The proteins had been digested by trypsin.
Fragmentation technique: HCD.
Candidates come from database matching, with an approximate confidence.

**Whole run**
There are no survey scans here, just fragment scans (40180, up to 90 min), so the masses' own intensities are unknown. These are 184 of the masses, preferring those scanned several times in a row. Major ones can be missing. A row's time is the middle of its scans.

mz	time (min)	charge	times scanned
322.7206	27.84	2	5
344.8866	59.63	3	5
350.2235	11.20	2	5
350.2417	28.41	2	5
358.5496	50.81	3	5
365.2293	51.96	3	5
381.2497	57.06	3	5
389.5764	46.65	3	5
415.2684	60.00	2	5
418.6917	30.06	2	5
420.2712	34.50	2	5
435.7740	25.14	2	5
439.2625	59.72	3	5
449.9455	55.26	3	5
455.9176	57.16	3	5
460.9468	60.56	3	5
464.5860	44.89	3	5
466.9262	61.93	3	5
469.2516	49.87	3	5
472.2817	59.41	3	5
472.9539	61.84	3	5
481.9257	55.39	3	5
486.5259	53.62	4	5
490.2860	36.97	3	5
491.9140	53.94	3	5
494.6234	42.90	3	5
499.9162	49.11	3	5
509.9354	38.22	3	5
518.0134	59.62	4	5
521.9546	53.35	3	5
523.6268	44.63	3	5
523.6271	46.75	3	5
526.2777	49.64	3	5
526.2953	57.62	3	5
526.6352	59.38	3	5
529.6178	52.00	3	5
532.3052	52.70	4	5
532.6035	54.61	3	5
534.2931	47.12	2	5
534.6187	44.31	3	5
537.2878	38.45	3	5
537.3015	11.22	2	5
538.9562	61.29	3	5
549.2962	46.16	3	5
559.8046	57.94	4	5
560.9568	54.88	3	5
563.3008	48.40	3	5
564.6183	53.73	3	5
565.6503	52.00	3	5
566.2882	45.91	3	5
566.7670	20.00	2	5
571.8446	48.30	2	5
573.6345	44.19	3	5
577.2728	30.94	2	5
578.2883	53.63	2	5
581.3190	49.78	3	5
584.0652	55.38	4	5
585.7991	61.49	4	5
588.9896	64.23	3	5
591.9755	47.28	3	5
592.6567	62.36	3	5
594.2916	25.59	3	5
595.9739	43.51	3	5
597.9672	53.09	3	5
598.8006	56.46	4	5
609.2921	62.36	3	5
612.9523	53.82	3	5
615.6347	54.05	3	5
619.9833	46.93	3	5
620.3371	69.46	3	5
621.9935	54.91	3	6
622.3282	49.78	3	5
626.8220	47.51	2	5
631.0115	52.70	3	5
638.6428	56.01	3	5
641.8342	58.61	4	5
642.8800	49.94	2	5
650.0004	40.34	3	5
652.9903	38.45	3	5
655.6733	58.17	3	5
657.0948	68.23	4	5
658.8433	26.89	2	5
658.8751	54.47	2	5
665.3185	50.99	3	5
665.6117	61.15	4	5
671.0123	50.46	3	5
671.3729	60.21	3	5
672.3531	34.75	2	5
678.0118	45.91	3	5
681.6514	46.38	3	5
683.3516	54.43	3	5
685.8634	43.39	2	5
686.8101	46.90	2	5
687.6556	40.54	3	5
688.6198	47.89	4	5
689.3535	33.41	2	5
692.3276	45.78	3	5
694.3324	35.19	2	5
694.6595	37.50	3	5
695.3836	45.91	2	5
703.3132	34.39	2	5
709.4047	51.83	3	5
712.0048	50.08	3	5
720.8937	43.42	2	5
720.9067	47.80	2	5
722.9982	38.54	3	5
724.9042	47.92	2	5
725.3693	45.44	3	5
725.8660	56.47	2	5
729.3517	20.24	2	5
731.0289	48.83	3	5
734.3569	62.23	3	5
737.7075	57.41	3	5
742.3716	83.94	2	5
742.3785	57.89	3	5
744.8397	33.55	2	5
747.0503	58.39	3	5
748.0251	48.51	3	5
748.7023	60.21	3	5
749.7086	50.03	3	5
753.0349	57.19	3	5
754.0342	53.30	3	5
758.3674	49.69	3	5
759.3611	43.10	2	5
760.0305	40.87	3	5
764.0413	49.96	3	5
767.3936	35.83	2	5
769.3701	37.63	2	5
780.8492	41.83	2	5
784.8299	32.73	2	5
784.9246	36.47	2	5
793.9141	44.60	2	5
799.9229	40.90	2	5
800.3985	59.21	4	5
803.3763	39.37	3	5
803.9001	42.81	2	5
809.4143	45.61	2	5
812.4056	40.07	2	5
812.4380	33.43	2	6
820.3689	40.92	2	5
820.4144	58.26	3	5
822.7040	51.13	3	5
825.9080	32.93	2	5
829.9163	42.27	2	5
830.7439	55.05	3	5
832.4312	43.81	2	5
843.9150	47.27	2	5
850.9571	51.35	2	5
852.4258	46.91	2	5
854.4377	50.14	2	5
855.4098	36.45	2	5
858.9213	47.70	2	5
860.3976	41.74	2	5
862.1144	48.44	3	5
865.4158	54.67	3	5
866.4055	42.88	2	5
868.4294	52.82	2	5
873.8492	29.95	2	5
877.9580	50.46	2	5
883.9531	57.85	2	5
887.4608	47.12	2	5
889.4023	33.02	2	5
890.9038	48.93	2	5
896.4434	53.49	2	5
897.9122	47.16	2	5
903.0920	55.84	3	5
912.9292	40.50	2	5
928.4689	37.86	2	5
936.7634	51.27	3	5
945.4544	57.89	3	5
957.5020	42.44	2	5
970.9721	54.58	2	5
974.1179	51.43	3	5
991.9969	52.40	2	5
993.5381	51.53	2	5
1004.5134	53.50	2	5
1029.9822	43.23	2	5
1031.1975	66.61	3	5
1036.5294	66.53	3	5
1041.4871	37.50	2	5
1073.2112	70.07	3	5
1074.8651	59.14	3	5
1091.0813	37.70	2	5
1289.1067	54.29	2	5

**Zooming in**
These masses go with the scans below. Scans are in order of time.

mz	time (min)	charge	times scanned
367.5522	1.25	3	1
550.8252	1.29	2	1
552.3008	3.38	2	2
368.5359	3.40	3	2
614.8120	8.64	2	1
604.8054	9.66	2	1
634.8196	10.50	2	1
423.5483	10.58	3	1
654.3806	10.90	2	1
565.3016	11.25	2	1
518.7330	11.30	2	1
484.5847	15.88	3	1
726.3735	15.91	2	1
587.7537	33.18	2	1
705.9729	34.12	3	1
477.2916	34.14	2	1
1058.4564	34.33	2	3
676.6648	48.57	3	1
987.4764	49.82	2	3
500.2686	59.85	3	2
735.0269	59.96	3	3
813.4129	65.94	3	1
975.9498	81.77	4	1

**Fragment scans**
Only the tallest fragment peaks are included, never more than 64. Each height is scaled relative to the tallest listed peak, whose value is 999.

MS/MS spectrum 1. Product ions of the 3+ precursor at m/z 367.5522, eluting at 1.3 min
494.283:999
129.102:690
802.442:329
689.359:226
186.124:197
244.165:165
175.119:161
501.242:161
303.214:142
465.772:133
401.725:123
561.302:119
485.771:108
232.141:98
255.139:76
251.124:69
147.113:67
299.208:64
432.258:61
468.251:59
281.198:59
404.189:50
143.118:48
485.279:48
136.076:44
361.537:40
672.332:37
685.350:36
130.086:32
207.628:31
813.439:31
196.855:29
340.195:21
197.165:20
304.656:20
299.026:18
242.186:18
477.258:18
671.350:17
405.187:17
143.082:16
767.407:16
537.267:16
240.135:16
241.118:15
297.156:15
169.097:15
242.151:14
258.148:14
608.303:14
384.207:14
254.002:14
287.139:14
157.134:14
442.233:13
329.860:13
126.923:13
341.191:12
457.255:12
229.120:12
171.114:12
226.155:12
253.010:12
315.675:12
Identified fragments:
175.12: y1
303.21: y2
432.26: y3
561.30: y4
689.36: y5
802.44: y6
401.73: y6(2+)
465.77: y7(2+)
494.28: y8(2+)
329.86: y8(3+)
171.11: b2
299.21: b3
207.63: y3-H2O(2+)
671.35: y5-H2O
672.33: y5-NH3
457.26: y7-NH3(2+)
485.28: y8-H2O(2+)
485.77: y8-NH3(2+)
281.20: b3-H2O
143.12: a2
186.12: internal GK
242.15: internal LQ
242.19: internal KL
Possible peptides:
#1 IGKLQEEKR, 99%

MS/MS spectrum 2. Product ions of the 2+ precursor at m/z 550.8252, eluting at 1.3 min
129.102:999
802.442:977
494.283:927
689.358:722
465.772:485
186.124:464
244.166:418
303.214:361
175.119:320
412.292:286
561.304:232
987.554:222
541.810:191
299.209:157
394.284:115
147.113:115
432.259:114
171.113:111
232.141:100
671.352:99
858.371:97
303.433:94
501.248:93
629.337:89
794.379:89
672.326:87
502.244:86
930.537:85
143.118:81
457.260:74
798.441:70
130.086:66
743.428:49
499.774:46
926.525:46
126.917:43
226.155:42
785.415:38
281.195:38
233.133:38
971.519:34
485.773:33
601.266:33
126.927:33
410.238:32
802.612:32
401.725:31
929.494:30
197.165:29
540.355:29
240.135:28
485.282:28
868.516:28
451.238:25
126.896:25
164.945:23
Same neutral mass as scan 1, at another charge and at about the same time. Shared peaks include scan 1's y2, y3, y4, y5, y6, y6(2+), y7(2+) and y8(2+).
Identified fragments:
175.12: y1
303.21: y2
432.26: y3
561.30: y4
689.36: y5
802.44: y6
401.73: y6(2+)
930.54: y7
465.77: y7(2+)
987.55: y8
494.28: y8(2+)
171.11: b2
299.21: b3
412.29: b4
540.36: b5
798.44: b7
926.53: b8
671.35: y5-H2O
672.33: y5-NH3
785.42: y6-NH3
457.26: y7-NH3(2+)
485.28: y8-H2O(2+)
485.77: y8-NH3(2+)
281.20: b3-H2O
394.28: b4-H2O
143.12: a2
186.12: internal GK
Possible peptides:
#1 IGKLQEEKR, 99%

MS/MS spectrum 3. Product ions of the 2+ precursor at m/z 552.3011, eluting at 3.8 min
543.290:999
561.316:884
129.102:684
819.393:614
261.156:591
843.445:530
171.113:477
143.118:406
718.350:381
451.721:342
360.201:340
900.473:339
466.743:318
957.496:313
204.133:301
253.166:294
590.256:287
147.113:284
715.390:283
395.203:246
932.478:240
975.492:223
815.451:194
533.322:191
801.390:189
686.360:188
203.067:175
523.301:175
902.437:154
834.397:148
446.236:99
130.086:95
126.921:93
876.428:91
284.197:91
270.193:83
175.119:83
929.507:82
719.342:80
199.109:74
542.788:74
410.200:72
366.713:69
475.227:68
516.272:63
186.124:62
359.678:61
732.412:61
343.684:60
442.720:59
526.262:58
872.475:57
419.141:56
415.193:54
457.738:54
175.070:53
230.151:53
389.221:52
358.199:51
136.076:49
Identified fragments:
147.11: y1
204.13: y2
261.16: y3
446.24: y5
543.29: y6
270.19: b2
561.32: b4
715.39: b6
358.20: b6(2+)
843.45: b7
900.47: b8
957.50: b9
129.10: y1-H2O
130.09: y1-NH3
186.12: y2-H2O
526.26: y6-NH3
253.17: b2-NH3
533.32: a4
815.45: a7
872.48: a8
136.08: Imm-Y
Possible peptides:
#1 LRYQPGQGGK, 99%

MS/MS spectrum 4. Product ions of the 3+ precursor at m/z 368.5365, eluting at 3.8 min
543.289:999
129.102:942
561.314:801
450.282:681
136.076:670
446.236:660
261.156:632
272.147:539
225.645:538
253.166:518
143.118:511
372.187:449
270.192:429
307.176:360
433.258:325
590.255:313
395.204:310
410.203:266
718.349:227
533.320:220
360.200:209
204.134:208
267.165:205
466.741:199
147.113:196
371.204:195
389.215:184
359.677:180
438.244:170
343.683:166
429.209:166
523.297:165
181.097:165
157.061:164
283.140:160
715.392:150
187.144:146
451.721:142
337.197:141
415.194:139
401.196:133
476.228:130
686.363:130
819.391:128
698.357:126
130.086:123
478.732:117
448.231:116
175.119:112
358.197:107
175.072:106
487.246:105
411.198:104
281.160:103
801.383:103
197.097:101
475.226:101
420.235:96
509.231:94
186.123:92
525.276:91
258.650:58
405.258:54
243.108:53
Same neutral mass as scan 3, at another charge and at about the same time. The peaks in common include scan 3's b4, b6, b6(2+), y1, y2, y3, y5 and y6.
Identified fragments:
147.11: y1
204.13: y2
261.16: y3
389.22: y4
446.24: y5
543.29: y6
272.15: y6(2+)
270.19: b2
433.26: b3
561.31: b4
281.16: b4(2+)
715.39: b6
358.20: b6(2+)
129.10: y1-H2O
130.09: y1-NH3
186.12: y2-H2O
371.20: y4-H2O
372.19: y4-NH3
429.21: y5-NH3
487.25: y9-NH3(2+)
253.17: b2-NH3
698.36: b6-NH3
405.26: a3
533.32: a4
243.11: internal GQG
283.14: internal QPG
411.20: internal QPGQ
448.23: internal RYQ
136.08: Imm-Y
Possible peptides:
#1 LRYQPGQGGK, 99%

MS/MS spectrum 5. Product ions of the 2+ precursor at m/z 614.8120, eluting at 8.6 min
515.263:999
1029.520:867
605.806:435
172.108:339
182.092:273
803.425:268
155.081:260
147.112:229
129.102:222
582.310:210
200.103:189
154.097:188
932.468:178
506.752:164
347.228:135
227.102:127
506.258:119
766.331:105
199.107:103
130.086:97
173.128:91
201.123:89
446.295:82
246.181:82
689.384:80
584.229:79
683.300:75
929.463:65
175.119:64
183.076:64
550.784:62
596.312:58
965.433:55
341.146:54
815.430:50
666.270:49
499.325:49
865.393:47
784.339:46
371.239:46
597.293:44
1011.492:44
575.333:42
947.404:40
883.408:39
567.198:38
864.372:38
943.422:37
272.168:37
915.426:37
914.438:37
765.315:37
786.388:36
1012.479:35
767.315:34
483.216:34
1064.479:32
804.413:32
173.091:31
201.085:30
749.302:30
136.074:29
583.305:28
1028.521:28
Identified fragments:
147.11: y1
246.18: y2
347.23: y3
446.30: y4
575.33: y5
689.38: y6
803.43: y7
932.47: y8
1029.52: y9
515.26: y9(2+)
550.78: y10(2+)
200.10: b2
129.10: y1-H2O
130.09: y1-NH3
506.26: y9-H2O(2+)
506.75: y9-NH3(2+)
182.09: b2-H2O
183.08: b2-NH3
765.32: b7-H2O
965.43: b9-H2O
172.11: a2
605.81: precursor-H2O(2+)
173.13: internal VT-CO
199.11: internal PE-CO
201.12: internal VT
227.10: internal PE
341.15: internal PEN
584.23: internal PENNE
683.30: internal PENNEV
Possible peptides:
#1 QAPENNEVTVK, 99%

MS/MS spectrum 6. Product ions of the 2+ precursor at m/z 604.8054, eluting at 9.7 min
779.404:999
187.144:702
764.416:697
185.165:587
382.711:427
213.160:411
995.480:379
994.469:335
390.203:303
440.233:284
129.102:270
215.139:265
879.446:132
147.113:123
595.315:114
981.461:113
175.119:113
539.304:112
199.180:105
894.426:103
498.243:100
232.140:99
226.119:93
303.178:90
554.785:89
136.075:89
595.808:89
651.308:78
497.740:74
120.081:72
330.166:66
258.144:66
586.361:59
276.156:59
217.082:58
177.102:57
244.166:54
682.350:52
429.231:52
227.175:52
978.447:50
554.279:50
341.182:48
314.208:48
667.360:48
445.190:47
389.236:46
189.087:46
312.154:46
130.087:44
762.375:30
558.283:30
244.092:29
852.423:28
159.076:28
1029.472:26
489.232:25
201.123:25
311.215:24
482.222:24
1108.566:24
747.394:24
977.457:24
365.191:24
Identified fragments:
175.12: y1
232.14: y2
303.18: y3
440.23: y4
539.30: y5
667.36: y6
764.42: y7
382.71: y7(2+)
879.45: y8
994.47: y9
497.74: y9(2+)
554.28: y10(2+)
215.14: b2
330.17: b3
445.19: b4
977.46: b9
489.23: b9(2+)
747.39: y7-NH3
312.15: b3-H2O
187.14: a2
595.81: precursor-H2O(2+)
226.12: internal PQ
365.19: internal QVH
995.48: y9 M+1
Possible peptides:
#1 TLDDPQVHAGR, 99%

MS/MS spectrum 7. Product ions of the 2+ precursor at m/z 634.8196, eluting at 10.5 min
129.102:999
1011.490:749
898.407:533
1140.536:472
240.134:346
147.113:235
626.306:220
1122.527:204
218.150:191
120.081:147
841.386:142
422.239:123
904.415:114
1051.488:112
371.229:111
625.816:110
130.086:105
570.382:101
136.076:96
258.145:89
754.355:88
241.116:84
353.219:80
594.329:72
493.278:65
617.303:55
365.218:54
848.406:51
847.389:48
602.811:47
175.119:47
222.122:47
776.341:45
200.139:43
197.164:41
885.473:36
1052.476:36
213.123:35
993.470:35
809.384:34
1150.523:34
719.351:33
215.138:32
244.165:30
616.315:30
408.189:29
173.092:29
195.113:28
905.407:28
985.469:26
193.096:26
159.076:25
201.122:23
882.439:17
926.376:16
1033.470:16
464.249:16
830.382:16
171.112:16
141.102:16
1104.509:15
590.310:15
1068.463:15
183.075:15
Identified fragments:
147.11: y1
218.15: y2
365.22: y3
422.24: y4
493.28: y5
594.33: y6
754.36: y7
841.39: y8
898.41: y9
1011.49: y10
1140.54: y11
258.15: b2
371.23: b3
847.39: b8
904.42: b9
1051.49: b10
1122.53: b11
129.10: y1-H2O
130.09: y1-NH3
200.14: y2-H2O
201.12: y2-NH3
240.13: b2-H2O
241.12: b2-NH3
353.22: b3-H2O
1033.47: b10-H2O
1104.51: b11-H2O
625.82: precursor-H2O(2+)
626.31: precursor-NH3(2+)
171.11: internal LG
173.09: internal TA
120.08: Imm-F
Possible peptides:
#1 KELGSC[Carbamidomethyl]TAGFAK, 99%

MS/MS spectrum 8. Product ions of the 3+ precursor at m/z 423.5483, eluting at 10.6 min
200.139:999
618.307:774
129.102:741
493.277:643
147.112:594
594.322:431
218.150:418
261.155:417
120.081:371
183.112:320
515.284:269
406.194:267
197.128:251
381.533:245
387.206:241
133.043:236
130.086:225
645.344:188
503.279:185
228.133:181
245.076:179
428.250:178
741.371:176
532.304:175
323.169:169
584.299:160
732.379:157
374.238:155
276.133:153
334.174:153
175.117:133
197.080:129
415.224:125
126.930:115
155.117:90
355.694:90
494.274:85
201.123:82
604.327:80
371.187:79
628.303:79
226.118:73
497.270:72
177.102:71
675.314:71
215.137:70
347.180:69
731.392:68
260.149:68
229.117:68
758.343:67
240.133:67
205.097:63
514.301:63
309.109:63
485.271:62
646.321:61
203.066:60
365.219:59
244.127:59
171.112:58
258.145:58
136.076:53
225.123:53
Same neutral mass as scan 7, at another charge and at about the same time. Recurring here: scan 7's b2, y1, y2, y3, y5 and y6.
Identified fragments:
147.11: y1
218.15: y2
365.22: y3
183.11: y3(2+)
493.28: y5
594.32: y6
258.15: b2
428.25: b4
515.28: b5
675.31: b6
129.10: y1-H2O
130.09: y1-NH3
200.14: y2-H2O
201.12: y2-NH3
240.13: b2-H2O
497.27: b5-H2O
758.34: b7-H2O
276.13: internal AGF
120.08: Imm-F
133.04: Imm-C(cam)
Possible peptides:
#1 KELGSC[Carbamidomethyl]TAGFAK, 99%

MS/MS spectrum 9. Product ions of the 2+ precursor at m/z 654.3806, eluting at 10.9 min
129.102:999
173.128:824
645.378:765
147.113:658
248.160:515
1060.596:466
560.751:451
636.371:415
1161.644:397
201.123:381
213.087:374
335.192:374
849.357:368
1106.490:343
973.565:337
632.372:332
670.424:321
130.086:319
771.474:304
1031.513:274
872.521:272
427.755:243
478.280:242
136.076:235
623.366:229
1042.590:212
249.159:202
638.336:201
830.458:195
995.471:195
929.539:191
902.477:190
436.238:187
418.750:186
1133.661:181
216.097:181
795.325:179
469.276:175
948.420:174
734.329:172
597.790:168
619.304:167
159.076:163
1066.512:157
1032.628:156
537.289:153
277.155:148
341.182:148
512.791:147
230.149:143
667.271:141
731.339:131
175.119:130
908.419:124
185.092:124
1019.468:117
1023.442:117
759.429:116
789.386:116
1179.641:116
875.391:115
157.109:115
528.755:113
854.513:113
Identified fragments:
147.11: y1
248.16: y2
335.19: y3
436.24: y4
537.29: y5
638.34: y6
670.42: b6
771.47: b7
872.52: b8
973.57: b9
1060.60: b10
1161.64: b11
129.10: y1-H2O
130.09: y1-NH3
230.15: y2-H2O
854.51: b8-H2O
427.76: b8-H2O(2+)
478.28: b9-H2O(2+)
1042.59: b10-H2O
645.38: precursor-H2O(2+)
Possible peptides:
#1 RVLTTVTTTSTK, 99%

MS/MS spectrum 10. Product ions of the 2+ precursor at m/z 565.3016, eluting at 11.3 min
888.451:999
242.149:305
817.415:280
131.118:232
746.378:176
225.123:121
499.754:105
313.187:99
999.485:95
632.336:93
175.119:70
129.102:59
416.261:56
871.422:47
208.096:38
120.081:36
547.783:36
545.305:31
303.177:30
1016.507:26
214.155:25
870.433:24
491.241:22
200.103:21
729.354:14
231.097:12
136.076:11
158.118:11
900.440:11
Identified fragments:
175.12: y1
303.18: y2
416.26: y3
545.31: y4
632.34: y5
746.38: y6
817.42: y7
888.45: y8
1016.51: y9
242.15: b2
313.19: b3
729.35: y6-NH3
871.42: y8-NH3
999.49: y9-NH3
499.75: y9-H2O(2+)
225.12: b2-NH3
214.16: a2
200.10: internal QA
Possible peptides:
#1 LQAANSELQR, 99%

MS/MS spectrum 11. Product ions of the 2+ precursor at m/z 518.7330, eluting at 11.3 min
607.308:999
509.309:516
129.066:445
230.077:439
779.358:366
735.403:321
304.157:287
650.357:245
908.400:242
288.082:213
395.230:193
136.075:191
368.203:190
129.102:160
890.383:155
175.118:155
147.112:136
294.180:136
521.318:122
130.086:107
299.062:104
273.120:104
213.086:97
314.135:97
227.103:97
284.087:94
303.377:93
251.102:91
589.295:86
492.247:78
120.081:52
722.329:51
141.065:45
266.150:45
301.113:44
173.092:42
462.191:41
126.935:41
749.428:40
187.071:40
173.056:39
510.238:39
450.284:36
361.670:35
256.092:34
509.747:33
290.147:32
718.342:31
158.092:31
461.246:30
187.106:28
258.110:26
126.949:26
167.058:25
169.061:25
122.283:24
Identified fragments:
147.11: y1
294.18: y2
395.23: y3
607.31: y5
304.16: y5(2+)
722.33: y6
361.67: y6(2+)
779.36: y7
908.40: y8
129.07: b2
258.11: b3
129.10: y1-H2O
130.09: y1-NH3
492.25: y4-H2O
589.30: y5-H2O
890.38: y8-H2O
169.06: internal EG-H2O
173.06: internal GD
187.07: internal EG
213.09: internal DP
314.14: internal PDT
120.08: Imm-F
Possible peptides:
#1 GAEGDPDTFK, 99%

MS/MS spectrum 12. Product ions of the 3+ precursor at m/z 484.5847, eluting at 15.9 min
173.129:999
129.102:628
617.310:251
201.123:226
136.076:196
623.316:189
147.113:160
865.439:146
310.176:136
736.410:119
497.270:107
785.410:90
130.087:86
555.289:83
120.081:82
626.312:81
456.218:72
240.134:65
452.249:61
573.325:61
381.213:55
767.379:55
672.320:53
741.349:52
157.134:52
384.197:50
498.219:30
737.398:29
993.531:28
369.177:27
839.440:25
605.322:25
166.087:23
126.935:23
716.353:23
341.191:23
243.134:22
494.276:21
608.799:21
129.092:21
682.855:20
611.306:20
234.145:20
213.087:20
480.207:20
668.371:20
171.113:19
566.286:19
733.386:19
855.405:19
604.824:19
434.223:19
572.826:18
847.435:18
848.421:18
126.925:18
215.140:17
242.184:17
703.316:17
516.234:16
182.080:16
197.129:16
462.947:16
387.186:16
Identified fragments:
147.11: y1
310.18: y2
381.21: y3
452.25: y4
566.29: y5
623.32: y6
736.41: y7
865.44: y8
993.53: y9
497.27: y9(2+)
626.31: y11(2+)
682.86: y12(2+)
201.12: b2
716.35: b6
129.10: y1-H2O
130.09: y1-NH3
847.44: y8-H2O
848.42: y8-NH3
617.31: y11-H2O(2+)
173.13: a2
171.11: internal LG
215.14: internal LE-CO
243.13: internal LE
369.18: internal EEK-H2O
387.19: internal EEK
136.08: Imm-Y
Possible peptides:
#1 SLEEKELGNAAYK, 99%

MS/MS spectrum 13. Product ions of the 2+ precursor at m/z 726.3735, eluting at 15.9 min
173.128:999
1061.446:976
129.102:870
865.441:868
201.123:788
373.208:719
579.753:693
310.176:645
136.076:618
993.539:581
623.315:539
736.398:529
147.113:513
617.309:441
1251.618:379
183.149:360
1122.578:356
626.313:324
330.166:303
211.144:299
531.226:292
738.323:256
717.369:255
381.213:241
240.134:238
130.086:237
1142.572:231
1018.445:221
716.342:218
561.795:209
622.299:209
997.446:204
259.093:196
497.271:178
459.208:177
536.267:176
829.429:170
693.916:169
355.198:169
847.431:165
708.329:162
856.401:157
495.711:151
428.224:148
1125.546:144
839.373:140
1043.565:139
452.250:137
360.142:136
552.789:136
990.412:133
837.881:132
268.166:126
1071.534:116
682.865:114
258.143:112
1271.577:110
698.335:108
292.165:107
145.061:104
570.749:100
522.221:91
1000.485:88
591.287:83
The same neutral mass as scan 12, in a different charge state and at about the same time. The peaks in common include that scan's y3, y4, y6, y7, y8, y9, y9(2+) and y11(2+).
Identified fragments:
147.11: y1
310.18: y2
381.21: y3
452.25: y4
623.32: y6
736.40: y7
865.44: y8
993.54: y9
497.27: y9(2+)
1122.58: y10
561.80: y10(2+)
1251.62: y11
626.31: y11(2+)
201.12: b2
330.17: b3
459.21: b4
716.34: b6
829.43: b7
1000.49: b9
1071.53: b10
536.27: b10(2+)
1142.57: b11
129.10: y1-H2O
130.09: y1-NH3
292.17: y2-H2O
847.43: y8-H2O
552.79: y10-H2O(2+)
617.31: y11-H2O(2+)
698.34: b6-H2O
1125.55: b11-NH3
173.13: a2
717.37: precursor-H2O(2+)
240.13: internal EK-H2O
258.14: internal EK
259.09: internal EE
136.08: Imm-Y
Possible peptides:
#1 SLEEKELGNAAYK, 99%

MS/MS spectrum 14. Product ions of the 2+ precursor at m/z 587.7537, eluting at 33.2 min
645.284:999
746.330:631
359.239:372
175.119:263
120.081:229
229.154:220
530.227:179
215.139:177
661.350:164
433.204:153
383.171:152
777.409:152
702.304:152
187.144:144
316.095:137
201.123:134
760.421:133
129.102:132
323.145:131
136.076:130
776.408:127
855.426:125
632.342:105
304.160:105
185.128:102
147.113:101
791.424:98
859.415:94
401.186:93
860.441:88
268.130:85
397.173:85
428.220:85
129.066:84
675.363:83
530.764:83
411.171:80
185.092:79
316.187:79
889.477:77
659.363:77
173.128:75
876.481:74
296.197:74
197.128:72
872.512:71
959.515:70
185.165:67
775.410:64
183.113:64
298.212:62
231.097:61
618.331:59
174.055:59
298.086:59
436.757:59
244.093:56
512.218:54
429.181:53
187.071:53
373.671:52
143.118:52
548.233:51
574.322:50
Identified fragments:
175.12: y1
304.16: y2
433.20: y3
548.23: y4
645.28: y5
323.15: y5(2+)
746.33: y6
373.67: y6(2+)
859.42: y7
316.10: b3
429.18: b4
530.23: b5
298.09: b3-H2O
411.17: b4-H2O
512.22: b5-H2O
401.19: a4
316.19: internal TIT
Possible peptides:
#1 C[Pyro-carbamidomethyl]ATITPDEER, 70%

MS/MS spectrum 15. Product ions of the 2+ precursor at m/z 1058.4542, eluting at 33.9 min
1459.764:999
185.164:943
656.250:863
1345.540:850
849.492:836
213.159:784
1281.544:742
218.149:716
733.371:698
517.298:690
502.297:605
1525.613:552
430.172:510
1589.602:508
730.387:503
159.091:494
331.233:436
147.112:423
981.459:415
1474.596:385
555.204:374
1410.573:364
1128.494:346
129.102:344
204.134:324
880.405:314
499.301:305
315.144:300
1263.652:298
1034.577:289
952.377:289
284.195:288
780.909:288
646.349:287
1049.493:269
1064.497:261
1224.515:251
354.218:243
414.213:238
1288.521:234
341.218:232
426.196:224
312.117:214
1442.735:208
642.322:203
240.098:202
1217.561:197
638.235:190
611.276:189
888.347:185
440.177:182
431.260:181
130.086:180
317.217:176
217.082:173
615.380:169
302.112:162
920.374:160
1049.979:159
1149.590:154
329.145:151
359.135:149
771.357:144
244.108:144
Identified fragments:
147.11: y1
218.15: y2
331.23: y3
517.30: y5
733.37: y7
880.41: y8
981.46: y9
1128.49: y10
1288.52: y11
1345.54: y12
1589.60: y14
888.35: y15(2+)
952.38: y17(2+)
213.16: b2
284.20: b3
341.22: b4
642.32: b6
129.10: y1-H2O
130.09: y1-NH3
1064.50: y10-CH4SO
1224.52: y11-CH4SO
1281.54: y12-CH4SO
1525.61: y14-CH4SO
920.37: y17-CH4SO(2+)
185.16: a2
217.08: internal SE
244.11: internal GW
302.11: internal WD
315.14: internal AGW
359.14: internal GWD
430.17: internal AGWD
159.09: Imm-W
Possible peptides:
#1 VIAGWDEGC[Carbamidomethyl]M[Oxidation]TM[Oxidation]SEGEIAK, 99%

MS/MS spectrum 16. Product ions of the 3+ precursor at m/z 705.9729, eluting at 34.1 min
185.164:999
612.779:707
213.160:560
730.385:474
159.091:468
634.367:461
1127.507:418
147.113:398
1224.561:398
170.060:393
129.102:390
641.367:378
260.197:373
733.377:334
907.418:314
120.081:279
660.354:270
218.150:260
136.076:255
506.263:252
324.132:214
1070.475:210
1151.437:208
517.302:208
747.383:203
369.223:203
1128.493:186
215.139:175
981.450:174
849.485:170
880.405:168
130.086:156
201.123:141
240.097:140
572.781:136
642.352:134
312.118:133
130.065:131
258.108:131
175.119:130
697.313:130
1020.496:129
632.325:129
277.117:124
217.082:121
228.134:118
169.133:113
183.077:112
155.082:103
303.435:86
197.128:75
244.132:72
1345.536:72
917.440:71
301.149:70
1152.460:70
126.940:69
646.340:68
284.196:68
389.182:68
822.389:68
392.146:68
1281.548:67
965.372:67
The same neutral mass as scan 15, at another charge and at about the same time. The peaks in common include that scan's y1, y2, y5, y7, y8, y9, y10 and y12.
Identified fragments:
147.11: y1
218.15: y2
517.30: y5
646.34: y6
733.38: y7
880.41: y8
981.45: y9
1128.49: y10
1345.54: y12
213.16: b2
284.20: b3
129.10: y1-H2O
130.09: y1-NH3
201.12: y2-NH3
1281.55: y12-CH4SO
185.16: a2
159.09: Imm-W
Possible peptides:
#1 VIAGWDEGC[Carbamidomethyl]M[Oxidation]TM[Oxidation]SEGEIAK, 99%

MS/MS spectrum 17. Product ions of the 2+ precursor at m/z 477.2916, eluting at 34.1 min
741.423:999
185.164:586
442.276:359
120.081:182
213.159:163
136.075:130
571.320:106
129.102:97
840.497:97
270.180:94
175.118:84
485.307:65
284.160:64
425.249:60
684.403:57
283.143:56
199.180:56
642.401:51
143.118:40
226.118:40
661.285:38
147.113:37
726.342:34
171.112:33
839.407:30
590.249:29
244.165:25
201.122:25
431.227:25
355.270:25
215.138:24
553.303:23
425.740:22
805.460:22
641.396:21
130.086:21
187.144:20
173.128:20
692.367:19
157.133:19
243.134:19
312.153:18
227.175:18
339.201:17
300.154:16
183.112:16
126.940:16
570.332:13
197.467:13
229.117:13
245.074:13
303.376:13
Identified fragments:
175.12: y1
442.28: y4
571.32: y5
684.40: y6
741.42: y7
840.50: y8
213.16: b2
270.18: b3
425.25: y4-NH3
553.30: y5-H2O
185.16: a2
143.12: internal GL-CO
171.11: internal GL
215.14: internal LE-CO
243.13: internal LE
300.15: internal GLE
Possible peptides:
#1 LVGLEPGLR, 99%

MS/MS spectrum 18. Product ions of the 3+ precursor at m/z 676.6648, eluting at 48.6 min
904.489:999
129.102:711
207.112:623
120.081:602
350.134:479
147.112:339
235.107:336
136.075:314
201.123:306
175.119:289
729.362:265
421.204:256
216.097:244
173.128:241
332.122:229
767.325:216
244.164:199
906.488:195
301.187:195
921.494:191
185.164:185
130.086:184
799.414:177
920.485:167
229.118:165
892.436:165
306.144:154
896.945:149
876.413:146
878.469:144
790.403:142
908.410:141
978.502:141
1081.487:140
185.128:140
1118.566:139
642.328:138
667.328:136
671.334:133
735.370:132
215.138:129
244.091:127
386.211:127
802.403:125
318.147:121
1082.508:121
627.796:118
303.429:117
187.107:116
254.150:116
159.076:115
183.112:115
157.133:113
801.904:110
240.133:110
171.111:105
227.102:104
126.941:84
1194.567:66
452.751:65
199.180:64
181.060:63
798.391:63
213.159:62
Identified fragments:
175.12: y1
767.33: y6
1081.49: y9
1194.57: y10
896.95: y16(2+)
235.11: b2
306.14: b3
318.15: y5-NH3(2+)
207.11: a2
120.08: Imm-F
136.08: Imm-Y
Possible peptides:
#1 SFAAQAEKINSIDEYANR isolated at M+1, 70%

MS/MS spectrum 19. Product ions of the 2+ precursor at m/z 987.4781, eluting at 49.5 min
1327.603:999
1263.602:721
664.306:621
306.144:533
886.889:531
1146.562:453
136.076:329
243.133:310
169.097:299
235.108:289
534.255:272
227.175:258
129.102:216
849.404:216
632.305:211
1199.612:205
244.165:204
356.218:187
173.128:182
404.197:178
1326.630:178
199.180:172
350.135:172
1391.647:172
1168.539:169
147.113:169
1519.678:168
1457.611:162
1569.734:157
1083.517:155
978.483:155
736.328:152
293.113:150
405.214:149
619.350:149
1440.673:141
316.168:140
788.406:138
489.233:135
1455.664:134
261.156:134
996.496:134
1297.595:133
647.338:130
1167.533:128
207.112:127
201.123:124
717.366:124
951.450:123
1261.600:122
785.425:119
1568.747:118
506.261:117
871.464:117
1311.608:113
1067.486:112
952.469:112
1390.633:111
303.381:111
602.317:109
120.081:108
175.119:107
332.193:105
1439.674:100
Identified fragments:
147.11: y1
261.16: y3
332.19: y4
736.33: y7
1083.52: y10
1327.60: y12
664.31: y12(2+)
1455.66: y14
227.18: b2
647.34: b6
129.10: y1-H2O
1263.60: y12-CH4SO
632.31: y12-CH4SO(2+)
199.18: a2
619.35: a6
350.14: internal YEG
120.08: Imm-F
136.08: Imm-Y
Possible peptides:
#1 LLYEGAPM[Oxidation]SFIM[Oxidation]EQAGGK, 90%

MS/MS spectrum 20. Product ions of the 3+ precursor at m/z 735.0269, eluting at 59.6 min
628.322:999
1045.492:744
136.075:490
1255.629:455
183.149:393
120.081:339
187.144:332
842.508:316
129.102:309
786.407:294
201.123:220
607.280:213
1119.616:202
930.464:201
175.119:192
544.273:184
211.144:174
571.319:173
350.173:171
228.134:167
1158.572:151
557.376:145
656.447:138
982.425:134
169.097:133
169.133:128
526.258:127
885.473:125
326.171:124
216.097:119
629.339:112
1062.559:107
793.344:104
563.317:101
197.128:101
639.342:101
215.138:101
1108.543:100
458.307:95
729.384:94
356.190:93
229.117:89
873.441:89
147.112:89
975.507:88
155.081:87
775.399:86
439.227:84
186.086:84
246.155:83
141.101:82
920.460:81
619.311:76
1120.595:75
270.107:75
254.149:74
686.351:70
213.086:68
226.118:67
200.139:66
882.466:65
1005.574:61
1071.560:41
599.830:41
Identified fragments:
175.12: y1
607.28: y5
793.34: y7
186.09: b2
356.19: b4
120.08: Imm-F
136.08: Imm-Y
Possible peptides:
#1 ANGLRPVDGPFGDIADPDGYR isolated at M+1, 55%

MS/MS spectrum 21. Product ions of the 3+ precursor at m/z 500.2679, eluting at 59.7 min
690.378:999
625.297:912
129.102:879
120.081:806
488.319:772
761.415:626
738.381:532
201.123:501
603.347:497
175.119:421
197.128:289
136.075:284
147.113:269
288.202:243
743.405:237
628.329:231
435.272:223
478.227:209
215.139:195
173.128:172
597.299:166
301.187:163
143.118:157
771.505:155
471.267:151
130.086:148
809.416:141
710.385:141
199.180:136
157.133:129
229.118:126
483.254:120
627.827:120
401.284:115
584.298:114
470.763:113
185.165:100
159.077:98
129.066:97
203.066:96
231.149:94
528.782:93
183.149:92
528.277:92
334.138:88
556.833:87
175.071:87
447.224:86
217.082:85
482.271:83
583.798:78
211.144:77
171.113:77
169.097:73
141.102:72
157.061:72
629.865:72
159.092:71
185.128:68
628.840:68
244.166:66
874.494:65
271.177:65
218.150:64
Identified fragments:
175.12: y1
288.20: y2
401.28: y3
488.32: y4
603.35: y5
690.38: y6
761.42: y7
874.49: y8
478.23: b4
625.30: b5
738.38: b6
809.42: b7
271.18: y2-NH3
743.41: y7-H2O
597.30: b11-H2O(2+)
710.39: a6
157.13: internal LA-CO
159.08: internal AS
173.13: internal SL-CO
175.07: internal SD-CO
185.13: internal LA
201.12: internal SL
203.07: internal SD
334.14: internal DAF
447.22: internal DAFL
120.08: Imm-F
136.08: Imm-Y
Possible peptides:
#1 KYDAFLASDSLIR, 99%

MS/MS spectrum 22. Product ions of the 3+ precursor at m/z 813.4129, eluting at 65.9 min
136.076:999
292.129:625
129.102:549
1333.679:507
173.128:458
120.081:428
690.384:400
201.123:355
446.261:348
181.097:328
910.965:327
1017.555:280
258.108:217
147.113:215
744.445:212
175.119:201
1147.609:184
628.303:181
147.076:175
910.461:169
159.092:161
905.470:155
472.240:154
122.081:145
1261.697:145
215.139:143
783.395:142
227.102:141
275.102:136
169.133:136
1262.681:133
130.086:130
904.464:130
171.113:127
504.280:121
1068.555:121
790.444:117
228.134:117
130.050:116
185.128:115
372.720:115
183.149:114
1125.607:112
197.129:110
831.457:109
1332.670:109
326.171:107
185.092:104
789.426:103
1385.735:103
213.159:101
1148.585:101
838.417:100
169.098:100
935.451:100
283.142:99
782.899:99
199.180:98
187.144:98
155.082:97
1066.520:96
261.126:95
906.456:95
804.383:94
Identified fragments: no ion series assigned
Possible peptides: no confident match

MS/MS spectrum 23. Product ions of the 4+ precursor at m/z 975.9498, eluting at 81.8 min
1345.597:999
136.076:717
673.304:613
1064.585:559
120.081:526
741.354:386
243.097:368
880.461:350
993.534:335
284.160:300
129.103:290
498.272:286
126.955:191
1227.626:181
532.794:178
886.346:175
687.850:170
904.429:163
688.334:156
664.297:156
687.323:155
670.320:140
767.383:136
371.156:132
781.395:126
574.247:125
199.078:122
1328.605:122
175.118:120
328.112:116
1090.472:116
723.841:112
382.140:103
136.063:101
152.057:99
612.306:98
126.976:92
Identified fragments:
498.27: y4
670.32: y6
741.35: y7
904.43: y8
1090.47: y10
1345.60: y13
673.30: y13(2+)
723.84: y14(2+)
767.38: b8
880.46: b9
993.53: b10
1064.59: b11
129.10: y1-H2O
1328.61: y13-NH3
664.30: y13-H2O(2+)
371.16: internal PGTD
382.14: internal AYM[Oxidation]
120.08: Imm-F
136.08: Imm-Y
Possible peptides:
#1 VPAAGWGQILAYM[Oxidation]AFC[Carbamidomethyl]EVSQEQTPGTDAYAGDFGFK isolated at M+2, 85%

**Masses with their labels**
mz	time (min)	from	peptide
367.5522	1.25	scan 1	IGKLQEEKR
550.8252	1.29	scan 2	IGKLQEEKR
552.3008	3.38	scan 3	LRYQPGQGGK
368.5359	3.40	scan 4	LRYQPGQGGK
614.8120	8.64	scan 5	QAPENNEVTVK
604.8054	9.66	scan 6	TLDDPQVHAGR
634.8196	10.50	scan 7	KELGSC[Carbamidomethyl]TAGFAK
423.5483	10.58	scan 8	KELGSC[Carbamidomethyl]TAGFAK
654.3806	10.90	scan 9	RVLTTVTTTSTK
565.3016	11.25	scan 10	LQAANSELQR
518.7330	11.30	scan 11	GAEGDPDTFK
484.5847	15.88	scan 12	SLEEKELGNAAYK
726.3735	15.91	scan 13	SLEEKELGNAAYK
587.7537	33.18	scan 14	C[Pyro-carbamidomethyl]ATITPDEER (uncertain)
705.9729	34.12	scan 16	VIAGWDEGC[Carbamidomethyl]M[Oxidation]TM[Oxidation]SEGEIAK
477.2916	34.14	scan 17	LVGLEPGLR
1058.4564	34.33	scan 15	VIAGWDEGC[Carbamidomethyl]M[Oxidation]TM[Oxidation]SEGEIAK
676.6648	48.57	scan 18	SFAAQAEKINSIDEYANR isolated at M+1 (uncertain)
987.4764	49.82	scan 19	LLYEGAPM[Oxidation]SFIM[Oxidation]EQAGGK
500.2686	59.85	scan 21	KYDAFLASDSLIR
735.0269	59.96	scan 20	ANGLRPVDGPFGDIADPDGYR isolated at M+1 (uncertain)
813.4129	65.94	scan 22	unlabelled
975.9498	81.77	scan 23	VPAAGWGQILAYM[Oxidation]AFC[Carbamidomethyl]EVSQEQTPGTDAYAGDFGFK isolated at M+2